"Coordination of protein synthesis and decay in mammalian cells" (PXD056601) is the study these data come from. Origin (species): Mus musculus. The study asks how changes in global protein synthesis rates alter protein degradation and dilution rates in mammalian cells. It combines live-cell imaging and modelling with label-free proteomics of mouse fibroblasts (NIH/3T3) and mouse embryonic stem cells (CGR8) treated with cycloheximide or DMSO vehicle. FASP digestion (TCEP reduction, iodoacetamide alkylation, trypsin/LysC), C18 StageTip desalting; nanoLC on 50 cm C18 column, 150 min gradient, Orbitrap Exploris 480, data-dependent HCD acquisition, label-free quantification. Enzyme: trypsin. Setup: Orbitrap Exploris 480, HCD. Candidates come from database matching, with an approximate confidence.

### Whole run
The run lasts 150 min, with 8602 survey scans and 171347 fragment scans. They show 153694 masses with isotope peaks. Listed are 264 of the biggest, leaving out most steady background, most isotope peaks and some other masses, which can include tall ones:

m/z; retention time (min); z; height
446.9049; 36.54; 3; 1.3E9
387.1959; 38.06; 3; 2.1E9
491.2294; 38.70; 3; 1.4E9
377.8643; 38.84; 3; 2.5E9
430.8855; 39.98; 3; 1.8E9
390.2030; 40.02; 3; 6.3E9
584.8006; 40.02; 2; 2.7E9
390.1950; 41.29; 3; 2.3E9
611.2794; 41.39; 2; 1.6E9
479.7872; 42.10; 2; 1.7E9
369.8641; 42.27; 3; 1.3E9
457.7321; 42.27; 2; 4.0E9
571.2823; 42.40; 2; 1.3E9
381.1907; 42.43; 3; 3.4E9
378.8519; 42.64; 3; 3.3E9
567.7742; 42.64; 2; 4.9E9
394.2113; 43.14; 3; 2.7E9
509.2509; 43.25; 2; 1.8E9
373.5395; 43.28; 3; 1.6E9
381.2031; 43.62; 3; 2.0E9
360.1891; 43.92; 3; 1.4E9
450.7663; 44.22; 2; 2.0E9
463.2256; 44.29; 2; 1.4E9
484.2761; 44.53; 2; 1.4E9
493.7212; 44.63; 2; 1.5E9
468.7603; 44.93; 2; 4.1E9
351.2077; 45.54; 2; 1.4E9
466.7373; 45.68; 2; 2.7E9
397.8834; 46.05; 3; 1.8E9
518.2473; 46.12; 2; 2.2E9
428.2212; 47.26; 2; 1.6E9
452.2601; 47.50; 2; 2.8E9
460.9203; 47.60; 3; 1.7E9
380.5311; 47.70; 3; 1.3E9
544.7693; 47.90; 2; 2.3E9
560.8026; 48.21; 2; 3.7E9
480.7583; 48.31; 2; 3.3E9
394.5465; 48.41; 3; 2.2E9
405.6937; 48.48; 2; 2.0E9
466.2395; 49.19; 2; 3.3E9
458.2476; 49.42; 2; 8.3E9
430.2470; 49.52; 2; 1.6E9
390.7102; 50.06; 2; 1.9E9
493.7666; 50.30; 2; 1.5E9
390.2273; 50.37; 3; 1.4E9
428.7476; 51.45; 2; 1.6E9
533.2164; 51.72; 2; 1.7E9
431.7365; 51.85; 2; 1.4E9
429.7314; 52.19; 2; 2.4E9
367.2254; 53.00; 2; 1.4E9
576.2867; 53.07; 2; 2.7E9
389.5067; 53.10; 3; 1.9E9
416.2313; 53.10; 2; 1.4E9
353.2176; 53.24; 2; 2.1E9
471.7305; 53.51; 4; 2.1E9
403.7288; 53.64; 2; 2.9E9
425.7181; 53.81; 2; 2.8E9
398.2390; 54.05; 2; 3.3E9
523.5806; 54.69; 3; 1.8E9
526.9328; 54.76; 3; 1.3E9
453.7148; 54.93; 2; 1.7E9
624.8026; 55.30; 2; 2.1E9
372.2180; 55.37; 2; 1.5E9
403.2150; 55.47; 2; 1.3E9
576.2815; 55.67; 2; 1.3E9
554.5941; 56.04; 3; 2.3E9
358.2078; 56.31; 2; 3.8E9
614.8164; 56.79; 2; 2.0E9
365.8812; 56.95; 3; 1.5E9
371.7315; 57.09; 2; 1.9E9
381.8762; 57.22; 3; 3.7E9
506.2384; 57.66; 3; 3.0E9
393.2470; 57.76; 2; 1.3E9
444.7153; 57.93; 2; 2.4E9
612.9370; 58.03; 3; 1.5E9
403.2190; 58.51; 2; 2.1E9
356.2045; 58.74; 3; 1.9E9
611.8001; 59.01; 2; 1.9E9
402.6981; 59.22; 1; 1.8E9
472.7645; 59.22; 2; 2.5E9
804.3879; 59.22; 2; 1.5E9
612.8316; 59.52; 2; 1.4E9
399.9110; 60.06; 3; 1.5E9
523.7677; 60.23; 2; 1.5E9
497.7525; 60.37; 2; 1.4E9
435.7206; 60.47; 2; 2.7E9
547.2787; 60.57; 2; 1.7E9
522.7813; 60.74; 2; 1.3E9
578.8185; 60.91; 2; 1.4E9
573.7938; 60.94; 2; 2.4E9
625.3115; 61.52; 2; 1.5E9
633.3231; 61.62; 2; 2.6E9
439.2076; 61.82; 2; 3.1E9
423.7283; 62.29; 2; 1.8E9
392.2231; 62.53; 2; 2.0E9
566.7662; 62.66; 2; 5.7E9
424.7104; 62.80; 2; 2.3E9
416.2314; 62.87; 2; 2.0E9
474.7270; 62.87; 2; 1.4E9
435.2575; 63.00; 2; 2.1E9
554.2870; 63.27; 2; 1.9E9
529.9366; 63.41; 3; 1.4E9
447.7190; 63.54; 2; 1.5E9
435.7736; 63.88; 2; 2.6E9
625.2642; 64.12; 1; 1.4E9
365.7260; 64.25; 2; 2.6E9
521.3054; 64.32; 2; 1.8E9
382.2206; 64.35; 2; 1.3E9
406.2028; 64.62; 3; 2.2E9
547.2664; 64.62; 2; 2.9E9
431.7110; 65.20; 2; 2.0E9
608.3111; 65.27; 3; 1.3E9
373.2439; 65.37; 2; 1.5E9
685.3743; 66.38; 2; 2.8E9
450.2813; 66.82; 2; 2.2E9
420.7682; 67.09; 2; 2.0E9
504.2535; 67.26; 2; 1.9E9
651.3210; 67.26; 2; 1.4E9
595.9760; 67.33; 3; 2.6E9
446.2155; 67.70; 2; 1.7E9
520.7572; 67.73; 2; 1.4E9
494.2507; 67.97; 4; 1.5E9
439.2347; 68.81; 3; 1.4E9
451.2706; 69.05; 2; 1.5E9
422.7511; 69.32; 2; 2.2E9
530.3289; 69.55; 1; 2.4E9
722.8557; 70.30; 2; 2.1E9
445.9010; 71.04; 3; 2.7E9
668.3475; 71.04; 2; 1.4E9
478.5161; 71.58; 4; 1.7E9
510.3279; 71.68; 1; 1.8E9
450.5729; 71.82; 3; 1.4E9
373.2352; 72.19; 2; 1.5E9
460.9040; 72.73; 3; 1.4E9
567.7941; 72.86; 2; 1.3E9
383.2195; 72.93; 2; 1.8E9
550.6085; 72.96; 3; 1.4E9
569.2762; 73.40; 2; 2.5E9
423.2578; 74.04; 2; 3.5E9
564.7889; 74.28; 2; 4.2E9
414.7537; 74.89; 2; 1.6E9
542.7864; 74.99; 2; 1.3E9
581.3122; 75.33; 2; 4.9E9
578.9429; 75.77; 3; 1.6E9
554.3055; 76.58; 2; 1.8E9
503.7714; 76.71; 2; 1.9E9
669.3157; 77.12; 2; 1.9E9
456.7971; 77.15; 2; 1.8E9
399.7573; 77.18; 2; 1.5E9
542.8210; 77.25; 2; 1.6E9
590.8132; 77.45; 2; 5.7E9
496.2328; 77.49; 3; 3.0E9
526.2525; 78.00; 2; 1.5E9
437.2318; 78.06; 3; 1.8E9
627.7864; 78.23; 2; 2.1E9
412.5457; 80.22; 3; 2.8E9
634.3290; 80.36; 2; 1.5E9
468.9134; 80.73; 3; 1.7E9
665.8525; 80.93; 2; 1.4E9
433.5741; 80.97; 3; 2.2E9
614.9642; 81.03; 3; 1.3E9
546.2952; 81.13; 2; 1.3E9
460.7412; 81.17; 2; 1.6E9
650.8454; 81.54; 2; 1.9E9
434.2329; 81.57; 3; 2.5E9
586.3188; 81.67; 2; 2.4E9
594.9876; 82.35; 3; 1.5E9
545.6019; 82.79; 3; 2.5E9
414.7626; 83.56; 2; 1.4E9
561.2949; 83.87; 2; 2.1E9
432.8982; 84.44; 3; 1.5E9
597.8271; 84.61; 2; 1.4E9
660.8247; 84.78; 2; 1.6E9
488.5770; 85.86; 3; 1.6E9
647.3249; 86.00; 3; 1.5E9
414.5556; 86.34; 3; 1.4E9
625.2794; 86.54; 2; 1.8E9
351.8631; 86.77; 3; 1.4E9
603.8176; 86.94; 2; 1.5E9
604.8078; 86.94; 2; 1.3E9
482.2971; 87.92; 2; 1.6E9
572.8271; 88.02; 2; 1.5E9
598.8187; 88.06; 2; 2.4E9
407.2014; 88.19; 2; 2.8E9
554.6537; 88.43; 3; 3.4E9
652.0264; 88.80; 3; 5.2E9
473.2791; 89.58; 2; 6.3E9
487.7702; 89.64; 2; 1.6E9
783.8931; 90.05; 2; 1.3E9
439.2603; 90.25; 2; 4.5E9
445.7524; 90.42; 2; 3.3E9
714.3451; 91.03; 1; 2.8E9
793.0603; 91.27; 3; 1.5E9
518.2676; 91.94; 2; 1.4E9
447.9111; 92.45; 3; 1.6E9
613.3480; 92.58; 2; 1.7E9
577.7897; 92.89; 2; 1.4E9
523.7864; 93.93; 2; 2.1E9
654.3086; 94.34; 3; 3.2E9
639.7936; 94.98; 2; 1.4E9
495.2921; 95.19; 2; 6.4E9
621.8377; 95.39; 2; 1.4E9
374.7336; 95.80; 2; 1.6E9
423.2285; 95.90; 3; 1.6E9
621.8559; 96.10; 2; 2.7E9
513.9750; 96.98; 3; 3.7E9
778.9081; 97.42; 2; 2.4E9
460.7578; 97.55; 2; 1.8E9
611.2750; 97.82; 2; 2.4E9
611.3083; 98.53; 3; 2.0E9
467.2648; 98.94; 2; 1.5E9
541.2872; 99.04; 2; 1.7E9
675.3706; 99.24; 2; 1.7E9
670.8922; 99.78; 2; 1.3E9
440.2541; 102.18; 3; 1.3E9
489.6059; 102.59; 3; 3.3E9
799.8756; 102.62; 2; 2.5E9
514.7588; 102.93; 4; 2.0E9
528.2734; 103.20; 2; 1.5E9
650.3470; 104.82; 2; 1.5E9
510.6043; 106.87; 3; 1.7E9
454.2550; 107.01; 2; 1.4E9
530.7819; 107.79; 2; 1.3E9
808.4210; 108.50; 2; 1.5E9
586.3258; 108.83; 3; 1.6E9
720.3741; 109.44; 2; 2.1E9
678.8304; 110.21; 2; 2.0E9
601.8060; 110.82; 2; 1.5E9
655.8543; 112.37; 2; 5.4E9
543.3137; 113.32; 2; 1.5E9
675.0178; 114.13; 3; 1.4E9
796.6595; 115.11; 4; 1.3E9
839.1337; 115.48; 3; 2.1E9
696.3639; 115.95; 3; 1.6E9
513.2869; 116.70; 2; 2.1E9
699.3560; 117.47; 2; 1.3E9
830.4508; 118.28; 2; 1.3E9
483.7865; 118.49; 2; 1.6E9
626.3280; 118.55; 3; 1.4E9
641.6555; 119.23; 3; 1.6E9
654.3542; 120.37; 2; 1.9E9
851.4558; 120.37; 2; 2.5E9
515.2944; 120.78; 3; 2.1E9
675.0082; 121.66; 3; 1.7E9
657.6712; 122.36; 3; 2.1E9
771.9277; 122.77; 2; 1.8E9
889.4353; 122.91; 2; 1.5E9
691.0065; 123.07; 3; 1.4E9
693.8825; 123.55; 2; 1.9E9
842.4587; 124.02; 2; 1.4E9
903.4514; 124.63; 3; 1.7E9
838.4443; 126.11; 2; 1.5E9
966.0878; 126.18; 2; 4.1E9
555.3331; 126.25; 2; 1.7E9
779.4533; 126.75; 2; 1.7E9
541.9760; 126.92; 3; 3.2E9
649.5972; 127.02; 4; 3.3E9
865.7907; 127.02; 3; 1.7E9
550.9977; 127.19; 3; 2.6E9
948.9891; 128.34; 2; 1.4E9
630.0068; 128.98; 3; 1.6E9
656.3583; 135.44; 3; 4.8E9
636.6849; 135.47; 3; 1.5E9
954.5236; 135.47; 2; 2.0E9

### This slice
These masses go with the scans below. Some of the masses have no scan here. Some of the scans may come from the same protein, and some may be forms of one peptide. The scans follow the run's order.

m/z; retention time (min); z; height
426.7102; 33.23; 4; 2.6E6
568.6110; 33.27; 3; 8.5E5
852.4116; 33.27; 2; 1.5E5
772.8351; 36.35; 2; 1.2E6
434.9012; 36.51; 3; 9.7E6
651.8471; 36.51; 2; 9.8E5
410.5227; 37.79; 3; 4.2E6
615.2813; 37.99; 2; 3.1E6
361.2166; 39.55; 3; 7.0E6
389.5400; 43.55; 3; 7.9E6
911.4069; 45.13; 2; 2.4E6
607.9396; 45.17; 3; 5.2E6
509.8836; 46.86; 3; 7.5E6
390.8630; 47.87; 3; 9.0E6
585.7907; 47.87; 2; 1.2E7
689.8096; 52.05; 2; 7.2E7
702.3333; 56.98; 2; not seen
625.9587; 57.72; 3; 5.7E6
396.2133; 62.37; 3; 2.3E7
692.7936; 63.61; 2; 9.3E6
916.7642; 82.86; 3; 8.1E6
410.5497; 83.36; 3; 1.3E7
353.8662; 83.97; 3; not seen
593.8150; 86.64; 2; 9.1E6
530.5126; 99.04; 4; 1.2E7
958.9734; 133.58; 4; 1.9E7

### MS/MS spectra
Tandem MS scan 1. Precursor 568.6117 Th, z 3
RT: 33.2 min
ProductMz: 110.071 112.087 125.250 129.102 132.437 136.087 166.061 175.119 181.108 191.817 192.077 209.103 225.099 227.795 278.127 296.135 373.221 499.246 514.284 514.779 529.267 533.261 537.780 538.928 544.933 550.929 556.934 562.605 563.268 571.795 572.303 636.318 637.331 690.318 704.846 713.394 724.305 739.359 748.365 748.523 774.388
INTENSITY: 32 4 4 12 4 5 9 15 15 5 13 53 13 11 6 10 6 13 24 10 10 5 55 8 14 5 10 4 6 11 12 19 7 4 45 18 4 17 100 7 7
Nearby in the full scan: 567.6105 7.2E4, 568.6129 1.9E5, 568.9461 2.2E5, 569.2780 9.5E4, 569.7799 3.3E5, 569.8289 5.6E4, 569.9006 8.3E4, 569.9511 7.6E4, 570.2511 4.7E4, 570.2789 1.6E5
Assignments: 175.119 y1; 373.221 y3; 713.394 y7; 514.284 y10^2; 571.795 y11^2; 636.318 y12^2; 704.846 y13^2; 748.365 y14^2; 499.246 y14^3; 544.933 y15^3; 209.103 b2; 296.135 b3; 739.359 y14-H2O^2; 278.127 b3-H2O; 181.108 a2; 562.605 precursor-H2O^3; 225.099 int HS; 110.071 Imm-H; 112.087 Imm-R-NH3
Hits: {"AHSHEDASRPAATPTR": 0.99}
From: Signal-induced proliferation-associated protein 1 (Sipa1, P46062)

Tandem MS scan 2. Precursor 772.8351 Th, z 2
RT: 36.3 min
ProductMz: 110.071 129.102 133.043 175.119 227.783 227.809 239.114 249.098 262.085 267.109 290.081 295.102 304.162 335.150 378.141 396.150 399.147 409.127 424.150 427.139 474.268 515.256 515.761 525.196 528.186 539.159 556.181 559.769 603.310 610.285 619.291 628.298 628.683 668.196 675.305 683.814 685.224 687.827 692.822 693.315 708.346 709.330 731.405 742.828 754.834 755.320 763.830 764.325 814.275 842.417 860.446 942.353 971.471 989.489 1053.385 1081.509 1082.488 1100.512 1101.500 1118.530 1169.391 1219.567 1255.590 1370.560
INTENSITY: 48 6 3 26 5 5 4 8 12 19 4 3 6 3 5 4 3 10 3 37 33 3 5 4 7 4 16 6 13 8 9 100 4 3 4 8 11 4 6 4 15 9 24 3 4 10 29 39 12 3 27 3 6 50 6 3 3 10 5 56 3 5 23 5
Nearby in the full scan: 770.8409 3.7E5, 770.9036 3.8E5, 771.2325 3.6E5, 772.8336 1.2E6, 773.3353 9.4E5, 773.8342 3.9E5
Assignments: 175.119 y1; 304.162 y2; 474.268 y4; 603.310 y5; 731.405 y6; 860.446 y7; 989.489 y8; 1118.530 y9; 559.769 y9^2; 1255.590 y10; 628.298 y10^2; 692.822 y11^2; 290.081 b2; 427.139 b3; 556.181 b4; 685.224 b5; 814.275 b6; 942.353 b7; 1370.560 b11; 971.471 y8-H2O; 1100.512 y9-H2O; 1101.500 y9-NH3; 619.291 y10-H2O^2; 683.814 y11-H2O^2; 409.127 b3-H2O; 1053.385 b8-H2O; 133.043 a1; 262.085 a2; 399.147 a3; 528.186 a4; 763.830 precursor-H2O^2; 764.325 precursor-NH3^2; 239.114 int EH-CO; 249.098 int EH-H2O; 267.109 int EH; 378.141 int EHE-H2O; 396.150 int EHE; 525.196 int EHEE; 110.071 Imm-H
Hits: {"C[+57.0215]EHEEEKEGLER": 0.99}
From: Rab3 GTPase-activating protein catalytic subunit (Rab3gap1, Q80UJ7)

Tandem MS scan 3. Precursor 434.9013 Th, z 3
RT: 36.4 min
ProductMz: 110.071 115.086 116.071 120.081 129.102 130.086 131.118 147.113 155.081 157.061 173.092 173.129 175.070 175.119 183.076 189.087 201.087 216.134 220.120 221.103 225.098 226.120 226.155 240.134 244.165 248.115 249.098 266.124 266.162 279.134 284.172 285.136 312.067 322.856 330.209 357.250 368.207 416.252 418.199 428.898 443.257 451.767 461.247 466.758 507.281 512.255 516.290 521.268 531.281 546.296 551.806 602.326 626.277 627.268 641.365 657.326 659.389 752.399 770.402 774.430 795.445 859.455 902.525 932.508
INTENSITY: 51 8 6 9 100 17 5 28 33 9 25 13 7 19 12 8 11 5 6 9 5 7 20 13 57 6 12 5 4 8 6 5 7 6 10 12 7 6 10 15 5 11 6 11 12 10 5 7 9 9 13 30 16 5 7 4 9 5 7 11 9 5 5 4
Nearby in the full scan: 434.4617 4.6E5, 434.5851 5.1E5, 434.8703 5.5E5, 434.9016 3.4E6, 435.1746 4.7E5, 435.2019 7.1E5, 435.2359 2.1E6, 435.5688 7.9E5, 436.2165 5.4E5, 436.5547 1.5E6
Assignments: 147.113 y1; 244.165 y2; 357.250 y3; 330.209 y6^2; 774.430 y7; 902.525 y8; 451.767 y8^2; 516.290 y9^2; 551.806 y10^2; 368.207 y10^3; 201.087 b2; 129.102 y1-H2O; 130.086 y1-NH3; 226.155 y2-H2O; 443.257 y8-NH3^2; 507.281 y9-H2O^2; 183.076 b2-H2O; 626.277 b6-H2O; 627.268 b6-NH3; 521.268 b10-H2O^2; 173.092 a2; 428.898 precursor-H2O^3; 416.252 int SSKL
Hits: {"EAAEKDSSKLPK": 0.99}
From: Cdc42 effector protein 4 (Cdc42ep4, Q9JM96)

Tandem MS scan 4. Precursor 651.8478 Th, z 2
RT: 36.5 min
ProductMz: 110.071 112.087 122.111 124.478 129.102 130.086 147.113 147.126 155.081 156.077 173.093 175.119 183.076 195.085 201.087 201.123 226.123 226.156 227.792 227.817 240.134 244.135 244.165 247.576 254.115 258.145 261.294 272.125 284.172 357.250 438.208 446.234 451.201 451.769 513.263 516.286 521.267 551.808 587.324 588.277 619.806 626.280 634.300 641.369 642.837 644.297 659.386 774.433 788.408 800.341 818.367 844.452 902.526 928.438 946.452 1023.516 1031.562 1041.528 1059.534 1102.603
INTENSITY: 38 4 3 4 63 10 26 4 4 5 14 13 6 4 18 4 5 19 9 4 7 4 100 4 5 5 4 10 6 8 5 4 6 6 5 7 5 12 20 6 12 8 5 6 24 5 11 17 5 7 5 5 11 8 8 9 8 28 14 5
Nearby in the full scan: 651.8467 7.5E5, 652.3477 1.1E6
Same neutral mass as scan 3, at another charge and at about the same time. Shared peaks include scan 3's y1, y2, y3, y7, y8, y8^2, y9^2 and y10^2.
Assignments: 147.113 y1; 244.165 y2; 357.250 y3; 774.433 y7; 902.526 y8; 451.769 y8^2; 1031.562 y9; 516.286 y9^2; 1102.603 y10; 551.808 y10^2; 587.324 y11^2; 201.087 b2; 272.125 b3; 644.297 b6; 818.367 b8; 946.452 b9; 1059.534 b10; 129.102 y1-H2O; 130.086 y1-NH3; 226.156 y2-H2O; 183.076 b2-H2O; 254.115 b3-H2O; 626.280 b6-H2O; 800.341 b8-H2O; 928.438 b9-H2O; 1041.528 b10-H2O; 521.267 b10-H2O^2; 173.093 a2; 642.837 precursor-H2O^2; 240.134 int EK-H2O; 258.145 int EK
Hits: {"EAAEKDSSKLPK": 0.99}
From: Cdc42 effector protein 4 (Cdc42ep4, Q9JM96)

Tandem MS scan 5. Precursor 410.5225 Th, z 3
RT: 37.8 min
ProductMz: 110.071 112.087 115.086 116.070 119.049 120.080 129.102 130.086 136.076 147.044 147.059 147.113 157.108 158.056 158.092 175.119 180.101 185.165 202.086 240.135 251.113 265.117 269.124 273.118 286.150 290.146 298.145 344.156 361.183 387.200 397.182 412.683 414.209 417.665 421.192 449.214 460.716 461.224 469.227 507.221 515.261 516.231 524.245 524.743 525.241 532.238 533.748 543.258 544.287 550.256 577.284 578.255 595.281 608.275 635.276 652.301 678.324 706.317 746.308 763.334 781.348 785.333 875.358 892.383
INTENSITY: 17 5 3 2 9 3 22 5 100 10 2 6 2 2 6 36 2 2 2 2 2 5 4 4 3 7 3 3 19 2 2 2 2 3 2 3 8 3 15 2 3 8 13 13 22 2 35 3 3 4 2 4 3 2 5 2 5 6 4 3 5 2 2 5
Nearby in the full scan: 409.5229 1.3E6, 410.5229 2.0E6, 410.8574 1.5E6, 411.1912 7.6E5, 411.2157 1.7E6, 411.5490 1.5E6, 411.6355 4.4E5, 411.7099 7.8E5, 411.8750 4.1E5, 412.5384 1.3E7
Assignments: 175.119 y1; 290.146 y2; 361.183 y3; 524.245 y4; 652.301 y5; 781.348 y6; 469.227 y7^2; 533.748 y8^2; 449.214 b3; 578.255 b4; 706.317 b5; 157.108 y1-H2O; 158.092 y1-NH3; 273.118 y2-NH3; 344.156 y3-NH3; 507.221 y4-NH3; 635.276 y5-NH3; 763.334 y6-H2O; 460.716 y7-NH3^2; 524.743 y8-H2O^2; 525.241 y8-NH3^2; 265.117 a2; 678.324 a5; 286.150 int ER; 414.209 int REQ; 112.087 Imm-R-NH3; 136.076 Imm-Y
Hits: {"YEREQYADR": 0.99}
From: RNA-binding protein 14 (Gm21992, F7BGR7)

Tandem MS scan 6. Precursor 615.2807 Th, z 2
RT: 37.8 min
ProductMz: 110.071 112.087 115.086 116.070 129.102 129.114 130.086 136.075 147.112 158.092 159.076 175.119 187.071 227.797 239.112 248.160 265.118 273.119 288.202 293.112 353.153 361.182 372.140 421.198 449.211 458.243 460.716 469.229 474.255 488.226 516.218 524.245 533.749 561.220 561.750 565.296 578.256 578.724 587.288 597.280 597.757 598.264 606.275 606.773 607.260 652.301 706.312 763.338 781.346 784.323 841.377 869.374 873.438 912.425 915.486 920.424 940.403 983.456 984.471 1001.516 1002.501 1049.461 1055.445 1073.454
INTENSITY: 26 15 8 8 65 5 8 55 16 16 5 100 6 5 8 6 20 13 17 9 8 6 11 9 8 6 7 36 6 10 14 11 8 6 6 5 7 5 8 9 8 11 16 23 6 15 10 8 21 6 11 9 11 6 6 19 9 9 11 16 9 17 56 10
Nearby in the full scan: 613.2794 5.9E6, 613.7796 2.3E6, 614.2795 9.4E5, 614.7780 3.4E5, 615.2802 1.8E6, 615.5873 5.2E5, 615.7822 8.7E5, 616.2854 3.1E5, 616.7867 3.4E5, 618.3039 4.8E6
The same neutral mass as scan 5, in a different charge state and at about the same time. The peaks in common include scan 5's b5, y1, y3, y4, y5, y6, y7^2 and y8^2.
Assignments: 175.119 y1; 361.182 y3; 524.245 y4; 652.301 y5; 781.346 y6; 469.229 y7^2; 533.749 y8^2; 293.112 b2; 449.211 b3; 578.256 b4; 706.312 b5; 869.374 b6; 940.403 b7; 1055.445 b8; 158.092 y1-NH3; 273.119 y2-NH3; 763.338 y6-H2O; 920.424 y7-NH3; 460.716 y7-NH3^2; 1049.461 y8-NH3; 561.220 b4-NH3; 265.118 a2; 841.377 a6; 606.275 precursor-H2O^2; 606.773 precursor-NH3^2; 159.076 int AD-CO; 187.071 int AD; 112.087 Imm-R-NH3; 129.114 Imm-R; 136.075 Imm-Y
Hits: {"YEREQYADR": 0.99}
From: RNA-binding protein 14 (Gm21992, F7BGR7)

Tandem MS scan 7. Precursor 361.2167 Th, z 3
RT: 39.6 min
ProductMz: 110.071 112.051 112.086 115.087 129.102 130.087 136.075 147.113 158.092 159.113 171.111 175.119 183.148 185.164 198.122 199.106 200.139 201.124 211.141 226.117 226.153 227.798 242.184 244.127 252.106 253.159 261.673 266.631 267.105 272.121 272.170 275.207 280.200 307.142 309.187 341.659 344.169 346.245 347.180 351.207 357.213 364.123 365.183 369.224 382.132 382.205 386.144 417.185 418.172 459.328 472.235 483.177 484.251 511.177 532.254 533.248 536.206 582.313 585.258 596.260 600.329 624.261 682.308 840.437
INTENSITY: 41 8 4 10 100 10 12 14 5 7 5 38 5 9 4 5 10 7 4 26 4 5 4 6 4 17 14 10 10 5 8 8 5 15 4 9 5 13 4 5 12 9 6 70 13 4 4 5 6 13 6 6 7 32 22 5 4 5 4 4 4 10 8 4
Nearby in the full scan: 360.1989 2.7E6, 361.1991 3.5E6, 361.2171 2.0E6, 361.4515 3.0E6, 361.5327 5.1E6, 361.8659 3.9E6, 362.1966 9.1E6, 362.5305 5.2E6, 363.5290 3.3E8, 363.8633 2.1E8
Assignments: 175.119 y1; 272.170 y2; 369.224 y3; 484.251 y4; 242.184 b2; 357.213 b3; 158.092 y1-NH3; 112.086 Imm-R-NH3
Hits: {"IKDIKDPPR": 0.98}
From: Activating signal cointegrator 1 complex subunit 2 (Ascc2, Q91WR3)

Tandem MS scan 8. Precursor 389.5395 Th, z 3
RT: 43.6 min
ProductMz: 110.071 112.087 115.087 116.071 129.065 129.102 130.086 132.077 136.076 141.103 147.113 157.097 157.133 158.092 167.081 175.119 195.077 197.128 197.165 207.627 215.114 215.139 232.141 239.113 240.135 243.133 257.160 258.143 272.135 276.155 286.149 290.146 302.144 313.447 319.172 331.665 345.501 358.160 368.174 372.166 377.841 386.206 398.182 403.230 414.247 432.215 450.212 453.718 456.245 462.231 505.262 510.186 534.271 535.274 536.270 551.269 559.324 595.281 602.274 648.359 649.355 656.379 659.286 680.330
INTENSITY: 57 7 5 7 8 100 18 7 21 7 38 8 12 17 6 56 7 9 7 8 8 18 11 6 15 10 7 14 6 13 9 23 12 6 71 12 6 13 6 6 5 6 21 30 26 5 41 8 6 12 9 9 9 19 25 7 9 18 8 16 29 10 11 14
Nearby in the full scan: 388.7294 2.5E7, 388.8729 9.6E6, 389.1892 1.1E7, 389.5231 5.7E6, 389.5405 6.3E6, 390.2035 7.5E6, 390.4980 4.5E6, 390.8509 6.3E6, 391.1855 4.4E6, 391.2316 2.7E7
Assignments: none
Hits: unassigned

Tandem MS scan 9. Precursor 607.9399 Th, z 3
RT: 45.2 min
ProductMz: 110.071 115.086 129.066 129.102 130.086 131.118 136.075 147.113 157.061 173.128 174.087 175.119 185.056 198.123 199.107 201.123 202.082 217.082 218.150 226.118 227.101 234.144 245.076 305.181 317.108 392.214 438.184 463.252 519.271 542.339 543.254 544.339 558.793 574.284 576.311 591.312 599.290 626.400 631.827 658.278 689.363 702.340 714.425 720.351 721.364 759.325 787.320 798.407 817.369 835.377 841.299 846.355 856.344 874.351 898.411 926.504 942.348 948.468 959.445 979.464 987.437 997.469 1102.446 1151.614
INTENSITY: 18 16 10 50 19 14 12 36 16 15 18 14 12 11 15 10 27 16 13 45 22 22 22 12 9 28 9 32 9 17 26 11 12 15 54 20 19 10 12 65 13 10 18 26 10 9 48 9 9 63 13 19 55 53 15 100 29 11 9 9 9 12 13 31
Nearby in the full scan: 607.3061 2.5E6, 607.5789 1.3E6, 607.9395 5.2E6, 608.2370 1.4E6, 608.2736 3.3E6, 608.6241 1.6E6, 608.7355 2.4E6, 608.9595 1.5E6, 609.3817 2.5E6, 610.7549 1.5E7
Assignments: 147.113 y1; 234.144 y2; 305.181 y3; 392.214 y4; 463.252 y5; 591.312 y6; 720.351 y7; 835.377 y8; 948.468 y9; 543.254 b5; 658.278 b6; 787.320 b7; 874.351 b8; 987.437 b9; 759.325 b14^2; 129.102 y1-H2O; 130.086 y1-NH3; 574.284 y6-NH3; 702.340 y7-H2O; 817.369 y8-H2O; 856.344 b8-H2O; 846.355 a8; 959.445 a9; 173.128 int SL-CO; 201.123 int SL; 217.082 int ES; 245.076 int DE
Hits: {"AREADDESLDEQASASK": 0.99}
From: Cdc42 effector protein 4 (Cdc42ep4, Q9JM96)

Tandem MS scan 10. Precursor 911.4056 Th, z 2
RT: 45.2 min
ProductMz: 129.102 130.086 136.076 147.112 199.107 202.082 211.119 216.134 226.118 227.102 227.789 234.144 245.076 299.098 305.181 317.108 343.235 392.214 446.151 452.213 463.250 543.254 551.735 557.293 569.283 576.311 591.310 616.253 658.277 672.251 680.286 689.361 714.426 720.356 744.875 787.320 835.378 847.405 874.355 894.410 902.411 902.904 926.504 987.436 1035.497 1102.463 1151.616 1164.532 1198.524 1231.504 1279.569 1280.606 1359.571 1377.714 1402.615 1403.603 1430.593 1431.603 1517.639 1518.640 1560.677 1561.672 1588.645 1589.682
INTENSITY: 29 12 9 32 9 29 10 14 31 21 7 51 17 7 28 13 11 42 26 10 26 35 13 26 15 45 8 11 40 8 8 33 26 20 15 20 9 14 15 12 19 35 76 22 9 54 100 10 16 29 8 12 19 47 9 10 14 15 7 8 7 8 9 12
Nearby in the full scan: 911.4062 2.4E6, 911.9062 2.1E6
The same neutral mass as scan 9, at another charge and at about the same time. Recurring here: that scan's y1, y2, y3, y4, y5, y6, y7 and y8.
Assignments: 147.112 y1; 234.144 y2; 305.181 y3; 392.214 y4; 463.250 y5; 591.310 y6; 720.356 y7; 835.378 y8; 1035.497 y10; 1164.532 y11; 1279.569 y12; 543.254 b5; 658.277 b6; 787.320 b7; 874.355 b8; 987.436 b9; 1102.463 b10; 551.735 b10^2; 1231.504 b11; 616.253 b11^2; 1359.571 b12; 680.286 b12^2; 1430.593 b13; 1517.639 b14; 1588.645 b15; 129.102 y1-H2O; 130.086 y1-NH3; 216.134 y2-H2O; 211.119 b2-NH3; 1560.677 a15; 902.411 precursor-H2O^2; 902.904 precursor-NH3^2; 245.076 int DE; 1431.603 b13 iso1; 1518.640 b14 iso1; 1561.672 a15 iso1
Hits: {"AREADDESLDEQASASK": 0.99}
From: Cdc42 effector protein 4 (Cdc42ep4, Q9JM96)

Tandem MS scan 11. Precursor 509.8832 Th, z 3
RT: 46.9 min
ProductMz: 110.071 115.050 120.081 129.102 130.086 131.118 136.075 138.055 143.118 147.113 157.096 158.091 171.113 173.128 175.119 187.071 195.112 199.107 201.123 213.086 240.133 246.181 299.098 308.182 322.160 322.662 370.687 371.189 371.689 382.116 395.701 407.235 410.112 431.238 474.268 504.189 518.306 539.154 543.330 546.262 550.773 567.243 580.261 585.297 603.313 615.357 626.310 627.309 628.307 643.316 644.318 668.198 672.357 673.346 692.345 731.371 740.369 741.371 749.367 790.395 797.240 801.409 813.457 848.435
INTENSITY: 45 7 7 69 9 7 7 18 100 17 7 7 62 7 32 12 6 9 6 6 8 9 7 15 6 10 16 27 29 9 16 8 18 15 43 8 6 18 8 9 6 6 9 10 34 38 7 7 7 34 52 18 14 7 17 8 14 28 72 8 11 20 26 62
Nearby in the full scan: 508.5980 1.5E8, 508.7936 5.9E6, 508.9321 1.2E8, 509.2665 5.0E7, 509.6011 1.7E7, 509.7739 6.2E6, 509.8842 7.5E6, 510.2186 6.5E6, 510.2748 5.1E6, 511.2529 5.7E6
Relative to scan 2, this peptide measures about 17.03 Da lighter. Shared peaks include scan 2's y1, y4 and y5. Shifted by that mass: scan 2's b3 to 410.112, b4 to 539.154, b5 to 668.198, b6 to 797.240.
Assignments: 175.119 y1; 474.268 y4; 603.313 y5; 410.112 b3; 539.154 b4; 668.198 b5; 797.240 b6; 158.091 y1-NH3; 585.297 y5-H2O; 382.116 a3; 110.071 Imm-H
Hits: {"C[+39.9949]EHEEEKEGLER": 0.75, "something unlisted": 0.25}
From: Rab3 GTPase-activating protein catalytic subunit (Rab3gap1, Q80UJ7), if the peptide is right

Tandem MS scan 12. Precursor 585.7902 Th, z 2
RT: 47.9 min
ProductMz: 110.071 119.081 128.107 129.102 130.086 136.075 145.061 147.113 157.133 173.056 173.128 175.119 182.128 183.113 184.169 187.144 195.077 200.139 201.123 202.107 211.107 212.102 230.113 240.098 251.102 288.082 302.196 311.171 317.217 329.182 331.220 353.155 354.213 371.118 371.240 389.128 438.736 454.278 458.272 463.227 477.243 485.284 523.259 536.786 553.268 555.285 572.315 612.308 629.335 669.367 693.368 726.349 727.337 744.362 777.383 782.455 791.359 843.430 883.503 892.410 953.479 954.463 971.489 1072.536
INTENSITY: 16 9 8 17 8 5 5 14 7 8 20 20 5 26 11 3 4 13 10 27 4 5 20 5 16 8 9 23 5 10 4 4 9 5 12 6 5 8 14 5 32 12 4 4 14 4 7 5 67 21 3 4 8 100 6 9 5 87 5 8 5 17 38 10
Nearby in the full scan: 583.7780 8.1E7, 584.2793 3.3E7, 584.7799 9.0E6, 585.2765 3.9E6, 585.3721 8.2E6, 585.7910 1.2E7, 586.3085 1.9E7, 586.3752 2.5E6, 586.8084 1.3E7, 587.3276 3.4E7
Assignments: 147.113 y1; 317.217 y3; 454.278 y4; 669.367 y6; 782.455 y7; 883.503 y8; 173.056 b2; 288.082 b3; 389.128 b4; 129.102 y1-H2O; 130.086 y1-NH3; 371.118 b4-H2O; 145.061 a2; 110.071 Imm-H
Hits: {"DGDTLSQHGIK": 0.90}
From: Ubiquilin-4 (Ubqln4, Q99NB8)

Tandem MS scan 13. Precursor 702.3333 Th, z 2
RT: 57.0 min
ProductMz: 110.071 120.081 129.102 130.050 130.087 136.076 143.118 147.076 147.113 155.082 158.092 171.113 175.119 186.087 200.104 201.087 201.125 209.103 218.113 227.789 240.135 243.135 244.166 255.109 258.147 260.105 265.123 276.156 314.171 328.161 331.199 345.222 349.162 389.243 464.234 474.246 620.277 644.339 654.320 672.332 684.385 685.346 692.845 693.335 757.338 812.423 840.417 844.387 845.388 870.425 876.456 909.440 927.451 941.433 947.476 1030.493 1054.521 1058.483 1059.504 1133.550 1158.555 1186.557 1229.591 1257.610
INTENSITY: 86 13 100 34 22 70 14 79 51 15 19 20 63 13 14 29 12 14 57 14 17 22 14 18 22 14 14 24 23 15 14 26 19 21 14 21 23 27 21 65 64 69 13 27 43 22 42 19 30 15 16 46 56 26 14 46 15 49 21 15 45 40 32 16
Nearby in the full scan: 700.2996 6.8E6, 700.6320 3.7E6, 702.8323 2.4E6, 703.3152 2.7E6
Assignments: 147.076 y1; 218.113 y2; 243.135 b2; 672.332 b6; 840.417 b8; 927.451 b9; 464.234 b9^2; 1058.483 b10; 1186.557 b11; 1257.610 b12; 130.050 y1-NH3; 200.104 y2-H2O; 201.087 y2-NH3; 654.320 b6-H2O; 328.161 b6-NH3^2; 909.440 b9-H2O; 644.339 a6; 812.423 a8; 1030.493 a10; 1158.555 a11; 1229.591 a12; 693.335 precursor-H2O^2; 240.135 int APA
Hits: {"ELRDSAPASMQAQ": 0.98}
From: Large ribosomal subunit protein mL43 (Mrpl43, Q5RL20)

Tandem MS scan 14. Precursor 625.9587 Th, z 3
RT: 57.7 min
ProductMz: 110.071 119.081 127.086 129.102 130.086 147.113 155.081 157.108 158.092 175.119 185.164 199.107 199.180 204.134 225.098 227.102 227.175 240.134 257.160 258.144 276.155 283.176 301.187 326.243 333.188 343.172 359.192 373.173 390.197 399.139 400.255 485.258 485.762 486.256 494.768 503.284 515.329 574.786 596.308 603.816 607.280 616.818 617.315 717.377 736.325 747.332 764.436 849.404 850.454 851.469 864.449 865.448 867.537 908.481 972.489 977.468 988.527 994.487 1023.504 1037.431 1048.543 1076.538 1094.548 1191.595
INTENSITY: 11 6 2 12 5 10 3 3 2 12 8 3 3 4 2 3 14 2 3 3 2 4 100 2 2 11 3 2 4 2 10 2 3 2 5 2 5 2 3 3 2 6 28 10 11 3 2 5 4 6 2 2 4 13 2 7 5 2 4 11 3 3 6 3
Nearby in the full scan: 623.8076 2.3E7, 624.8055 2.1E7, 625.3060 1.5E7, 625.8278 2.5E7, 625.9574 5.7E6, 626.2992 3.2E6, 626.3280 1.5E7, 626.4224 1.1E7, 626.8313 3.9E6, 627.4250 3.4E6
Assignments: 147.113 y1; 276.155 y2; 717.377 y7; 359.192 y7^2; 129.102 y1-H2O; 130.086 y1-NH3; 258.144 y2-H2O
Hits: {"EALKC[+57.0215]DSEPEPGSLSEK": 0.60, "something unlisted": 0.40}
From: Signal-induced proliferation-associated protein 1 (Sipa1, P46062), if the peptide is right
Likely interfering peptide: RADTYELQVR (2+, m/z 625.83): 175.119 y1; 343.172 b3; 515.329 y4; 607.280 b5; 736.325 b6; 908.481 y7; 977.468 b8; 1023.504 y8; 1076.538 b9; 1094.548 y9

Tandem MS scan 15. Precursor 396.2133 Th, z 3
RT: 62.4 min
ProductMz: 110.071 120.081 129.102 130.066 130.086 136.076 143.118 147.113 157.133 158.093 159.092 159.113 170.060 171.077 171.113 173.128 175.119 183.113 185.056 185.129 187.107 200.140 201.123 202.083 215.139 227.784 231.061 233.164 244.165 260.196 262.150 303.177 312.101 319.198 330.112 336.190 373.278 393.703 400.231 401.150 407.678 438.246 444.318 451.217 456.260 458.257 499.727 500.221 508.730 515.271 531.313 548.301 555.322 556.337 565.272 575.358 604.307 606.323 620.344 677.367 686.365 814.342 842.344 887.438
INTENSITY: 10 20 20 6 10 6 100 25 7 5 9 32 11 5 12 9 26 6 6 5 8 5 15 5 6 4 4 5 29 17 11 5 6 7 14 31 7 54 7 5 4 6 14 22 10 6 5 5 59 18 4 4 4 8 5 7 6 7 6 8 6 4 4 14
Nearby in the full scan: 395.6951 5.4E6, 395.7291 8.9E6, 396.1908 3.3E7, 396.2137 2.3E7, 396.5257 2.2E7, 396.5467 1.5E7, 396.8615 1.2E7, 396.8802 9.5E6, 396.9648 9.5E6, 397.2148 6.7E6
Assignments: 147.113 y1; 319.198 y3; 456.260 y4; 555.322 y5; 686.365 y6; 887.438 y8; 201.123 b2; 129.102 y1-H2O; 130.086 y1-NH3; 200.140 y2-H2O; 438.246 y4-H2O; 183.113 b2-H2O; 173.128 a2; 110.071 Imm-H
Hits: {"LSVSNMVHTAK": 0.90}
From: Rab3 GTPase-activating protein catalytic subunit (Rab3gap1, Q80UJ7)

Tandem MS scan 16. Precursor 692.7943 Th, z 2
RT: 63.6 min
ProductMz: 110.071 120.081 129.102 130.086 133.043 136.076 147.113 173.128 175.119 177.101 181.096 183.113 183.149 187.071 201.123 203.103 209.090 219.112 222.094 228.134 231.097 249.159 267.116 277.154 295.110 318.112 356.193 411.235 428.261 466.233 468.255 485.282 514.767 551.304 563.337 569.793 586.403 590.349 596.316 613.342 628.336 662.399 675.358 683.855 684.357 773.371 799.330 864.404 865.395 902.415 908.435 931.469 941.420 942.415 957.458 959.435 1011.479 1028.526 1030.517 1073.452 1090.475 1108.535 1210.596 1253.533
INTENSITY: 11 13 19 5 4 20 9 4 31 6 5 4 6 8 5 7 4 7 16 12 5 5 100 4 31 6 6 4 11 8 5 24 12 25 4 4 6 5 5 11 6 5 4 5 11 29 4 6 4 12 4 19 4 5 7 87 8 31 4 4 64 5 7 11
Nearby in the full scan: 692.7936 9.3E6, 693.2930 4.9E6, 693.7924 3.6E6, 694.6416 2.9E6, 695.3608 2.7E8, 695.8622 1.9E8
Assignments: 175.119 y1; 428.261 y4; 485.282 y5; 613.342 y6; 773.371 y7; 902.415 y8; 959.435 y9; 1090.475 y10; 1253.533 y11; 295.110 b2; 411.235 y4-NH3; 468.255 y5-NH3; 596.316 y6-NH3; 941.420 y9-H2O; 942.415 y9-NH3; 1073.452 y10-NH3; 267.116 a2; 187.071 int GE; 318.112 int MGE; 133.043 Imm-C(cam); 136.076 Imm-Y
Hits: {"MYMGEC[+57.0215]QGPGVR": 0.99}
From: Rab3 GTPase-activating protein catalytic subunit (Rab3gap1, Q80UJ7)
Likely interfering peptide: LNQPPEDGISSVK (2+, m/z 692.36): 147.113 y1; 228.134 b2; 356.193 b3; 590.349 y6; 931.469 y9; 1028.526 y10

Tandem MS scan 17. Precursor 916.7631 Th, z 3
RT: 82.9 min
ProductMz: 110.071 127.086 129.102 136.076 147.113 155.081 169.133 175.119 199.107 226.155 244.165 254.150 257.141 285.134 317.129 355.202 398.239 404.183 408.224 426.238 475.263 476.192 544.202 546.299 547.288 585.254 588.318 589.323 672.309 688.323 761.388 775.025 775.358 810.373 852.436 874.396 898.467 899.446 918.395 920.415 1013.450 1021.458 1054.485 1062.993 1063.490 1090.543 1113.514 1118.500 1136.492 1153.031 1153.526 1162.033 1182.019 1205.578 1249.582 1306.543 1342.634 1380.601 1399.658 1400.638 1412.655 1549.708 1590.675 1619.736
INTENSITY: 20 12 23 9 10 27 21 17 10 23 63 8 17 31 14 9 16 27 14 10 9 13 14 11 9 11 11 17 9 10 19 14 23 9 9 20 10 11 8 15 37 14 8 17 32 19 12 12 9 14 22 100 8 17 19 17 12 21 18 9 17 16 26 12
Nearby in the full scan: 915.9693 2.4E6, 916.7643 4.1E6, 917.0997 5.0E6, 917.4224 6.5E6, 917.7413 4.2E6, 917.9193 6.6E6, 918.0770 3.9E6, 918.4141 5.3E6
Assignments: 175.119 y1; 475.263 y5; 546.299 y6; 761.388 y8; 1090.543 y11; 1205.578 y12; 1342.634 y13; 1399.658 y14; 1619.736 y16; 810.373 y16^2; 920.415 y18^2; 1013.450 y20^2; 1062.993 y21^2; 1113.514 y22^2; 1162.033 y23^2; 426.238 b5; 1153.031 y23-H2O^2; 1153.526 y23-NH3^2; 155.081 b2-H2O; 408.224 b5-H2O; 398.239 a5; 254.150 int GPV; 110.071 Imm-H; 136.076 Imm-Y; 1063.490 y21^2 iso1
Hits: {"ATGPVPTVGEGYGYGHDSELSQASAAAR": 0.99}
From: a variant or close relative of RNA-binding protein 14 (Gm21992, F7BGR7)
Likely interfering peptide: HFHYWFVESQNDPK (2+, m/z 917.42): 147.113 y1; 244.165 y2; 285.134 b2; 585.254 b4; 688.323 y6; 1249.582 y10; 1412.655 y11; 1549.708 y12; 1590.675 b12

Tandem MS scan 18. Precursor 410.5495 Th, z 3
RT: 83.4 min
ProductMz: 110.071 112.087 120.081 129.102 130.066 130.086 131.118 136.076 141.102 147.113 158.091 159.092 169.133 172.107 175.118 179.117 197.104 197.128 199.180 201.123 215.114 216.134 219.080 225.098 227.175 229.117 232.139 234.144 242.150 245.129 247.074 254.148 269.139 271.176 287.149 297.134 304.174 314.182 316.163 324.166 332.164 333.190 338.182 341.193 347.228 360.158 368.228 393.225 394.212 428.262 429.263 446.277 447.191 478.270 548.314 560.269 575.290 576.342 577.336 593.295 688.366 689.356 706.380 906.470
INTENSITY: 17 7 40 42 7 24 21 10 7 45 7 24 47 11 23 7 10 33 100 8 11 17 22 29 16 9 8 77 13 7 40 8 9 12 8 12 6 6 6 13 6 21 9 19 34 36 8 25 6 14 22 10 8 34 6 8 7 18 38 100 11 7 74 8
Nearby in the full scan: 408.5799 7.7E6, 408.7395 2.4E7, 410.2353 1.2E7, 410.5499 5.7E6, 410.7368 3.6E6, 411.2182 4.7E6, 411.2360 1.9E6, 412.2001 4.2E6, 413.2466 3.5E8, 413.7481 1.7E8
Assignments: 147.113 y1; 333.190 y2; 446.277 y3; 906.470 y7; 324.166 b3; 129.102 y1-H2O; 130.086 y1-NH3; 316.163 y2-NH3; 428.262 y3-H2O; 110.071 Imm-H; 159.092 Imm-W
Hits: {"VSHLESMLWK": 0.90}
From: Signal-induced proliferation-associated protein 1 (Sipa1, P46062)

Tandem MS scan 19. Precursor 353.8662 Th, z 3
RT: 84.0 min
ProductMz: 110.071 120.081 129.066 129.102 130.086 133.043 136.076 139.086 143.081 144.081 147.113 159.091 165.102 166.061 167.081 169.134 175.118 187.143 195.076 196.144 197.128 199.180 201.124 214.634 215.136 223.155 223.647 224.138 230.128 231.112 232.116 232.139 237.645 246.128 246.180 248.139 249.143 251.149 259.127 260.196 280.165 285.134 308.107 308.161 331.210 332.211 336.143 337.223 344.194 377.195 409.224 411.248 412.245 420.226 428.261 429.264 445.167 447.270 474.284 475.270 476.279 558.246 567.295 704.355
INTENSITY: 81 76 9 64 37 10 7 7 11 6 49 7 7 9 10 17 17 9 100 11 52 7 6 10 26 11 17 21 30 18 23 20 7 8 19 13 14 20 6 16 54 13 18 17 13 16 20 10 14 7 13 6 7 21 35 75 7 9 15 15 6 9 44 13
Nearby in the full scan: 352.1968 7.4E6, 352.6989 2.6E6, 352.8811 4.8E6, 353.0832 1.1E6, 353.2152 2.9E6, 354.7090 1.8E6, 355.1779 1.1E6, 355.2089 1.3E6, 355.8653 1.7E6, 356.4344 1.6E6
Assignments: 147.113 y1; 260.196 y2; 420.226 y3; 567.295 y4; 704.355 y5; 409.224 y6^2; 129.102 y1-H2O; 130.086 y1-NH3; 224.138 b2-H2O; 337.223 b3-H2O; 474.284 b4-H2O; 475.270 b4-NH3; 237.645 b4-H2O^2; 445.167 int HFC[+57.0215]; 558.246 int LHFC[+57.0215]; 110.071 Imm-H; 120.081 Imm-F; 133.043 Imm-C(cam)
Hits: {"QLLHFC[+57.0215]LK selected as M+1": 0.99}
From: Signal-induced proliferation-associated protein 1 (Sipa1, P46062)

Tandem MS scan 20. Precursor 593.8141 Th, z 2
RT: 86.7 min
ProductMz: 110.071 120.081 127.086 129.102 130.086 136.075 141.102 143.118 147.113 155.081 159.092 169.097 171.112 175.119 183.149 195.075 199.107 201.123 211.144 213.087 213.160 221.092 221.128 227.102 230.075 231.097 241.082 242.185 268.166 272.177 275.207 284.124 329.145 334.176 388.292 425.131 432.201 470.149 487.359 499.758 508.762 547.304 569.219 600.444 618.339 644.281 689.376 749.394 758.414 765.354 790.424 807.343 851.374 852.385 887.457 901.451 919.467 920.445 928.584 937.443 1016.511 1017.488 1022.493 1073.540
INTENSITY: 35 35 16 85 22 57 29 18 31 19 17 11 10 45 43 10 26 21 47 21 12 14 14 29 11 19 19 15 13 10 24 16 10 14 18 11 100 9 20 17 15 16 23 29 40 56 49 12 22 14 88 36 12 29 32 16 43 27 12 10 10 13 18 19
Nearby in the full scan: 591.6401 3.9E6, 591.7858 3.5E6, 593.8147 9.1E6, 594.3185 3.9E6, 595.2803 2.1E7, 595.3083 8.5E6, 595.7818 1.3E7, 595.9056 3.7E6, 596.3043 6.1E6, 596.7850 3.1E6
Assignments: 175.119 y1; 547.304 y4; 618.339 y5; 689.376 y6; 790.424 y7; 919.467 y8; 1016.511 y9; 508.762 y9^2; 1073.540 y10; 171.112 b2; 268.166 b3; 901.451 y8-H2O; 499.758 y9-H2O^2; 143.118 a2; 284.124 int GPE
Hits: {"LGPETAAQMLR": 0.99}
From: Signal-induced proliferation-associated protein 1 (Sipa1, P46062)

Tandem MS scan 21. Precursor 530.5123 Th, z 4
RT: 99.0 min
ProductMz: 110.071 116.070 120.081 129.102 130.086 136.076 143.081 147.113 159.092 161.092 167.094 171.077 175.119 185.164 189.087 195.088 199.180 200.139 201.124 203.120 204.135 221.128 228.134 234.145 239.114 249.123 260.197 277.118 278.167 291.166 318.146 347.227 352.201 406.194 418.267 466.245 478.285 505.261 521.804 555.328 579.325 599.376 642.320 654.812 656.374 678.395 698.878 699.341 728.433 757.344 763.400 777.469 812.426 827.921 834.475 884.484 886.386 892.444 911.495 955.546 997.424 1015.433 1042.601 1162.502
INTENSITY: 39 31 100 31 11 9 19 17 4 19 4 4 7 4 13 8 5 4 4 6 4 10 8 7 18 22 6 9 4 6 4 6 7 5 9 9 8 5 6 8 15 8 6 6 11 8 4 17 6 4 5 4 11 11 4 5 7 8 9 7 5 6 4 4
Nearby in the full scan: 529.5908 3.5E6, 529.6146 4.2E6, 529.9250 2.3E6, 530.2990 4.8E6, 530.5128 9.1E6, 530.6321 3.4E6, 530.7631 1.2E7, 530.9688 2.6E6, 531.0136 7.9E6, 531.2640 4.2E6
Assignments: 147.113 y1; 234.145 y2; 347.227 y3; 418.267 y4; 555.328 y5; 278.167 y5^2; 656.374 y6; 884.484 y8; 352.201 y10^3; 698.878 y13^2; 763.400 y14^2; 827.921 y15^2; 892.444 y16^2; 189.087 b2; 129.102 y1-H2O; 130.086 y1-NH3; 201.124 y4-NH3^2; 171.077 b2-H2O; 318.146 b3-H2O; 161.092 a2; 221.128 int TF-CO; 239.114 int TH; 249.123 int TF; 277.118 int FE; 110.071 Imm-H; 120.081 Imm-F
Hits: {"STFEEEGREVADITHALSK": 0.99}
From: Rab3 GTPase-activating protein catalytic subunit (Rab3gap1, Q80UJ7)

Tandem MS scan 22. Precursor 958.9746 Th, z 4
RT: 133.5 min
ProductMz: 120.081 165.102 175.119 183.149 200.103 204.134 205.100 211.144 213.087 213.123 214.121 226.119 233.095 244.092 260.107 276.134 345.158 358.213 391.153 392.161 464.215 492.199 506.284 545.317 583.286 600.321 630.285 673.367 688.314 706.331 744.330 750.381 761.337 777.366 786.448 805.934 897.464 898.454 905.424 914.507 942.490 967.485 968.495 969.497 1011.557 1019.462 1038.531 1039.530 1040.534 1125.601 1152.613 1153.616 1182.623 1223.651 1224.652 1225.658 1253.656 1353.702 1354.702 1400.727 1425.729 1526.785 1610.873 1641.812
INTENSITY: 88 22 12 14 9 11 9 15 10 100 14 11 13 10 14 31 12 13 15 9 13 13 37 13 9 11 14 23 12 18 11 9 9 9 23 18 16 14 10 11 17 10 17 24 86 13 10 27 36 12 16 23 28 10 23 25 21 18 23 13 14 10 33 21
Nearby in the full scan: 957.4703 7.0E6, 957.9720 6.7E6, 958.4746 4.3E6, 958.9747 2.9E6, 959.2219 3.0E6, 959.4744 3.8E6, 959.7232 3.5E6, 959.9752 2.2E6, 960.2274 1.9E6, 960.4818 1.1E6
Assignments: 175.119 y1; 673.367 y5; 786.448 y6; 914.507 y7; 1011.557 y8; 506.284 y8^2; 1125.601 y9; 1182.623 y10; 1253.656 y11; 1400.727 y12; 1610.873 y14; 805.934 y14^2; 233.095 b2; 492.199 b4; 706.331 b6; 777.366 b7; 905.424 b8; 1019.462 b9; 897.464 y7-NH3; 688.314 b6-H2O; 205.100 a2; 183.149 int PL-CO; 200.103 int AQ; 211.144 int PL; 213.087 int PD; 214.121 int VN; 226.119 int PQ; 260.107 int MQ; 276.134 int FAG; 345.158 int MVN; 358.213 int PLF; 630.285 int PDFAAQ; 120.081 Imm-F
Hits: {"TMMQTLAQNPDFAAQMMVNVPLFAGNPQLQEQLR": 0.90}
From: Ubiquilin-4 (Ubqln4, Q99NB8)

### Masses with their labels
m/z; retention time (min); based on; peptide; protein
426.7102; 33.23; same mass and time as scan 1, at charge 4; AHSHEDASRPAATPTR; Sipa1
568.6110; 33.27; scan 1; AHSHEDASRPAATPTR; Sipa1
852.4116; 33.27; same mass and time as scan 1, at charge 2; AHSHEDASRPAATPTR; Sipa1
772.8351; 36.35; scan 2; C[+57.0215]EHEEEKEGLER; Rab3gap1
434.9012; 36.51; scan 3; EAAEKDSSKLPK; Cdc42ep4
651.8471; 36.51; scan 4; EAAEKDSSKLPK; Cdc42ep4
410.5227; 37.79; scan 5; YEREQYADR; RNA-binding protein 14 (F7BGR7)
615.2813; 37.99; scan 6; YEREQYADR; RNA-binding protein 14 (F7BGR7)
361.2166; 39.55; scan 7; IKDIKDPPR; Ascc2
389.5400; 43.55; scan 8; not assigned; -
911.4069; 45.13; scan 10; AREADDESLDEQASASK; Cdc42ep4
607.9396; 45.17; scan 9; AREADDESLDEQASASK; Cdc42ep4
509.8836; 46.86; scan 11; C[+39.9949]EHEEEKEGLER (uncertain); Rab3gap1, if the peptide is right
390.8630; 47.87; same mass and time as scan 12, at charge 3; DGDTLSQHGIK; Ubqln4
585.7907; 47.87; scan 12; DGDTLSQHGIK; Ubqln4
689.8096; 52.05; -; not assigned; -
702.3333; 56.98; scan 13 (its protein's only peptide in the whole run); ELRDSAPASMQAQ; Mrpl43 (rests on one peptide)
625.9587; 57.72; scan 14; EALKC[+57.0215]DSEPEPGSLSEK (uncertain); Sipa1, if the peptide is right
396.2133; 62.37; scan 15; LSVSNMVHTAK; Rab3gap1
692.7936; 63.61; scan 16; MYMGEC[+57.0215]QGPGVR; Rab3gap1
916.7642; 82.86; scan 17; ATGPVPTVGEGYGYGHDSELSQASAAAR; a variant or close relative of RNA-binding protein 14 (F7BGR7)
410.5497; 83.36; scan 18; VSHLESMLWK; Sipa1
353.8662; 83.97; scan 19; QLLHFC[+57.0215]LK selected as M+1; Sipa1
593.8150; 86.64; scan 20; LGPETAAQMLR; Sipa1
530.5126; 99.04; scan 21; STFEEEGREVADITHALSK; Rab3gap1
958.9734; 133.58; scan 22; TMMQTLAQNPDFAAQMMVNVPLFAGNPQLQEQLR; Ubqln4

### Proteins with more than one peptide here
- Scans 1, 18, 19 and 20: 4 peptides of Signal-induced proliferation-associated protein 1 (Sipa1, P46062). These scans cover residues 70-85, 734-744, 801-808 and 973-982 of its 1037 residues. Scan 14 may belong here too.
- Scans 2, 15, 16 and 21: 4 peptides of Rab3 GTPase-activating protein catalytic subunit (Rab3gap1, Q80UJ7). These scans cover residues 176-187, 348-366, 378-388 and 858-869 of its 981 residues. Scan 11 may belong here too.
- Scans 3, 4, 9 and 10: 2 peptides of Cdc42 effector protein 4 (Cdc42ep4, Q9JM96). These scans cover residues 57-73 and 124-135 of its 349 residues.
- Scans 5, 6 and 17: 2 peptides of RNA-binding protein 14 (Gm21992, F7BGR7) or of its close relatives.
- Scans 12 and 22: 2 peptides of Ubiquilin-4 (Ubqln4, Q99NB8). These scans cover residues 63-73 and 403-436 of its 596 residues.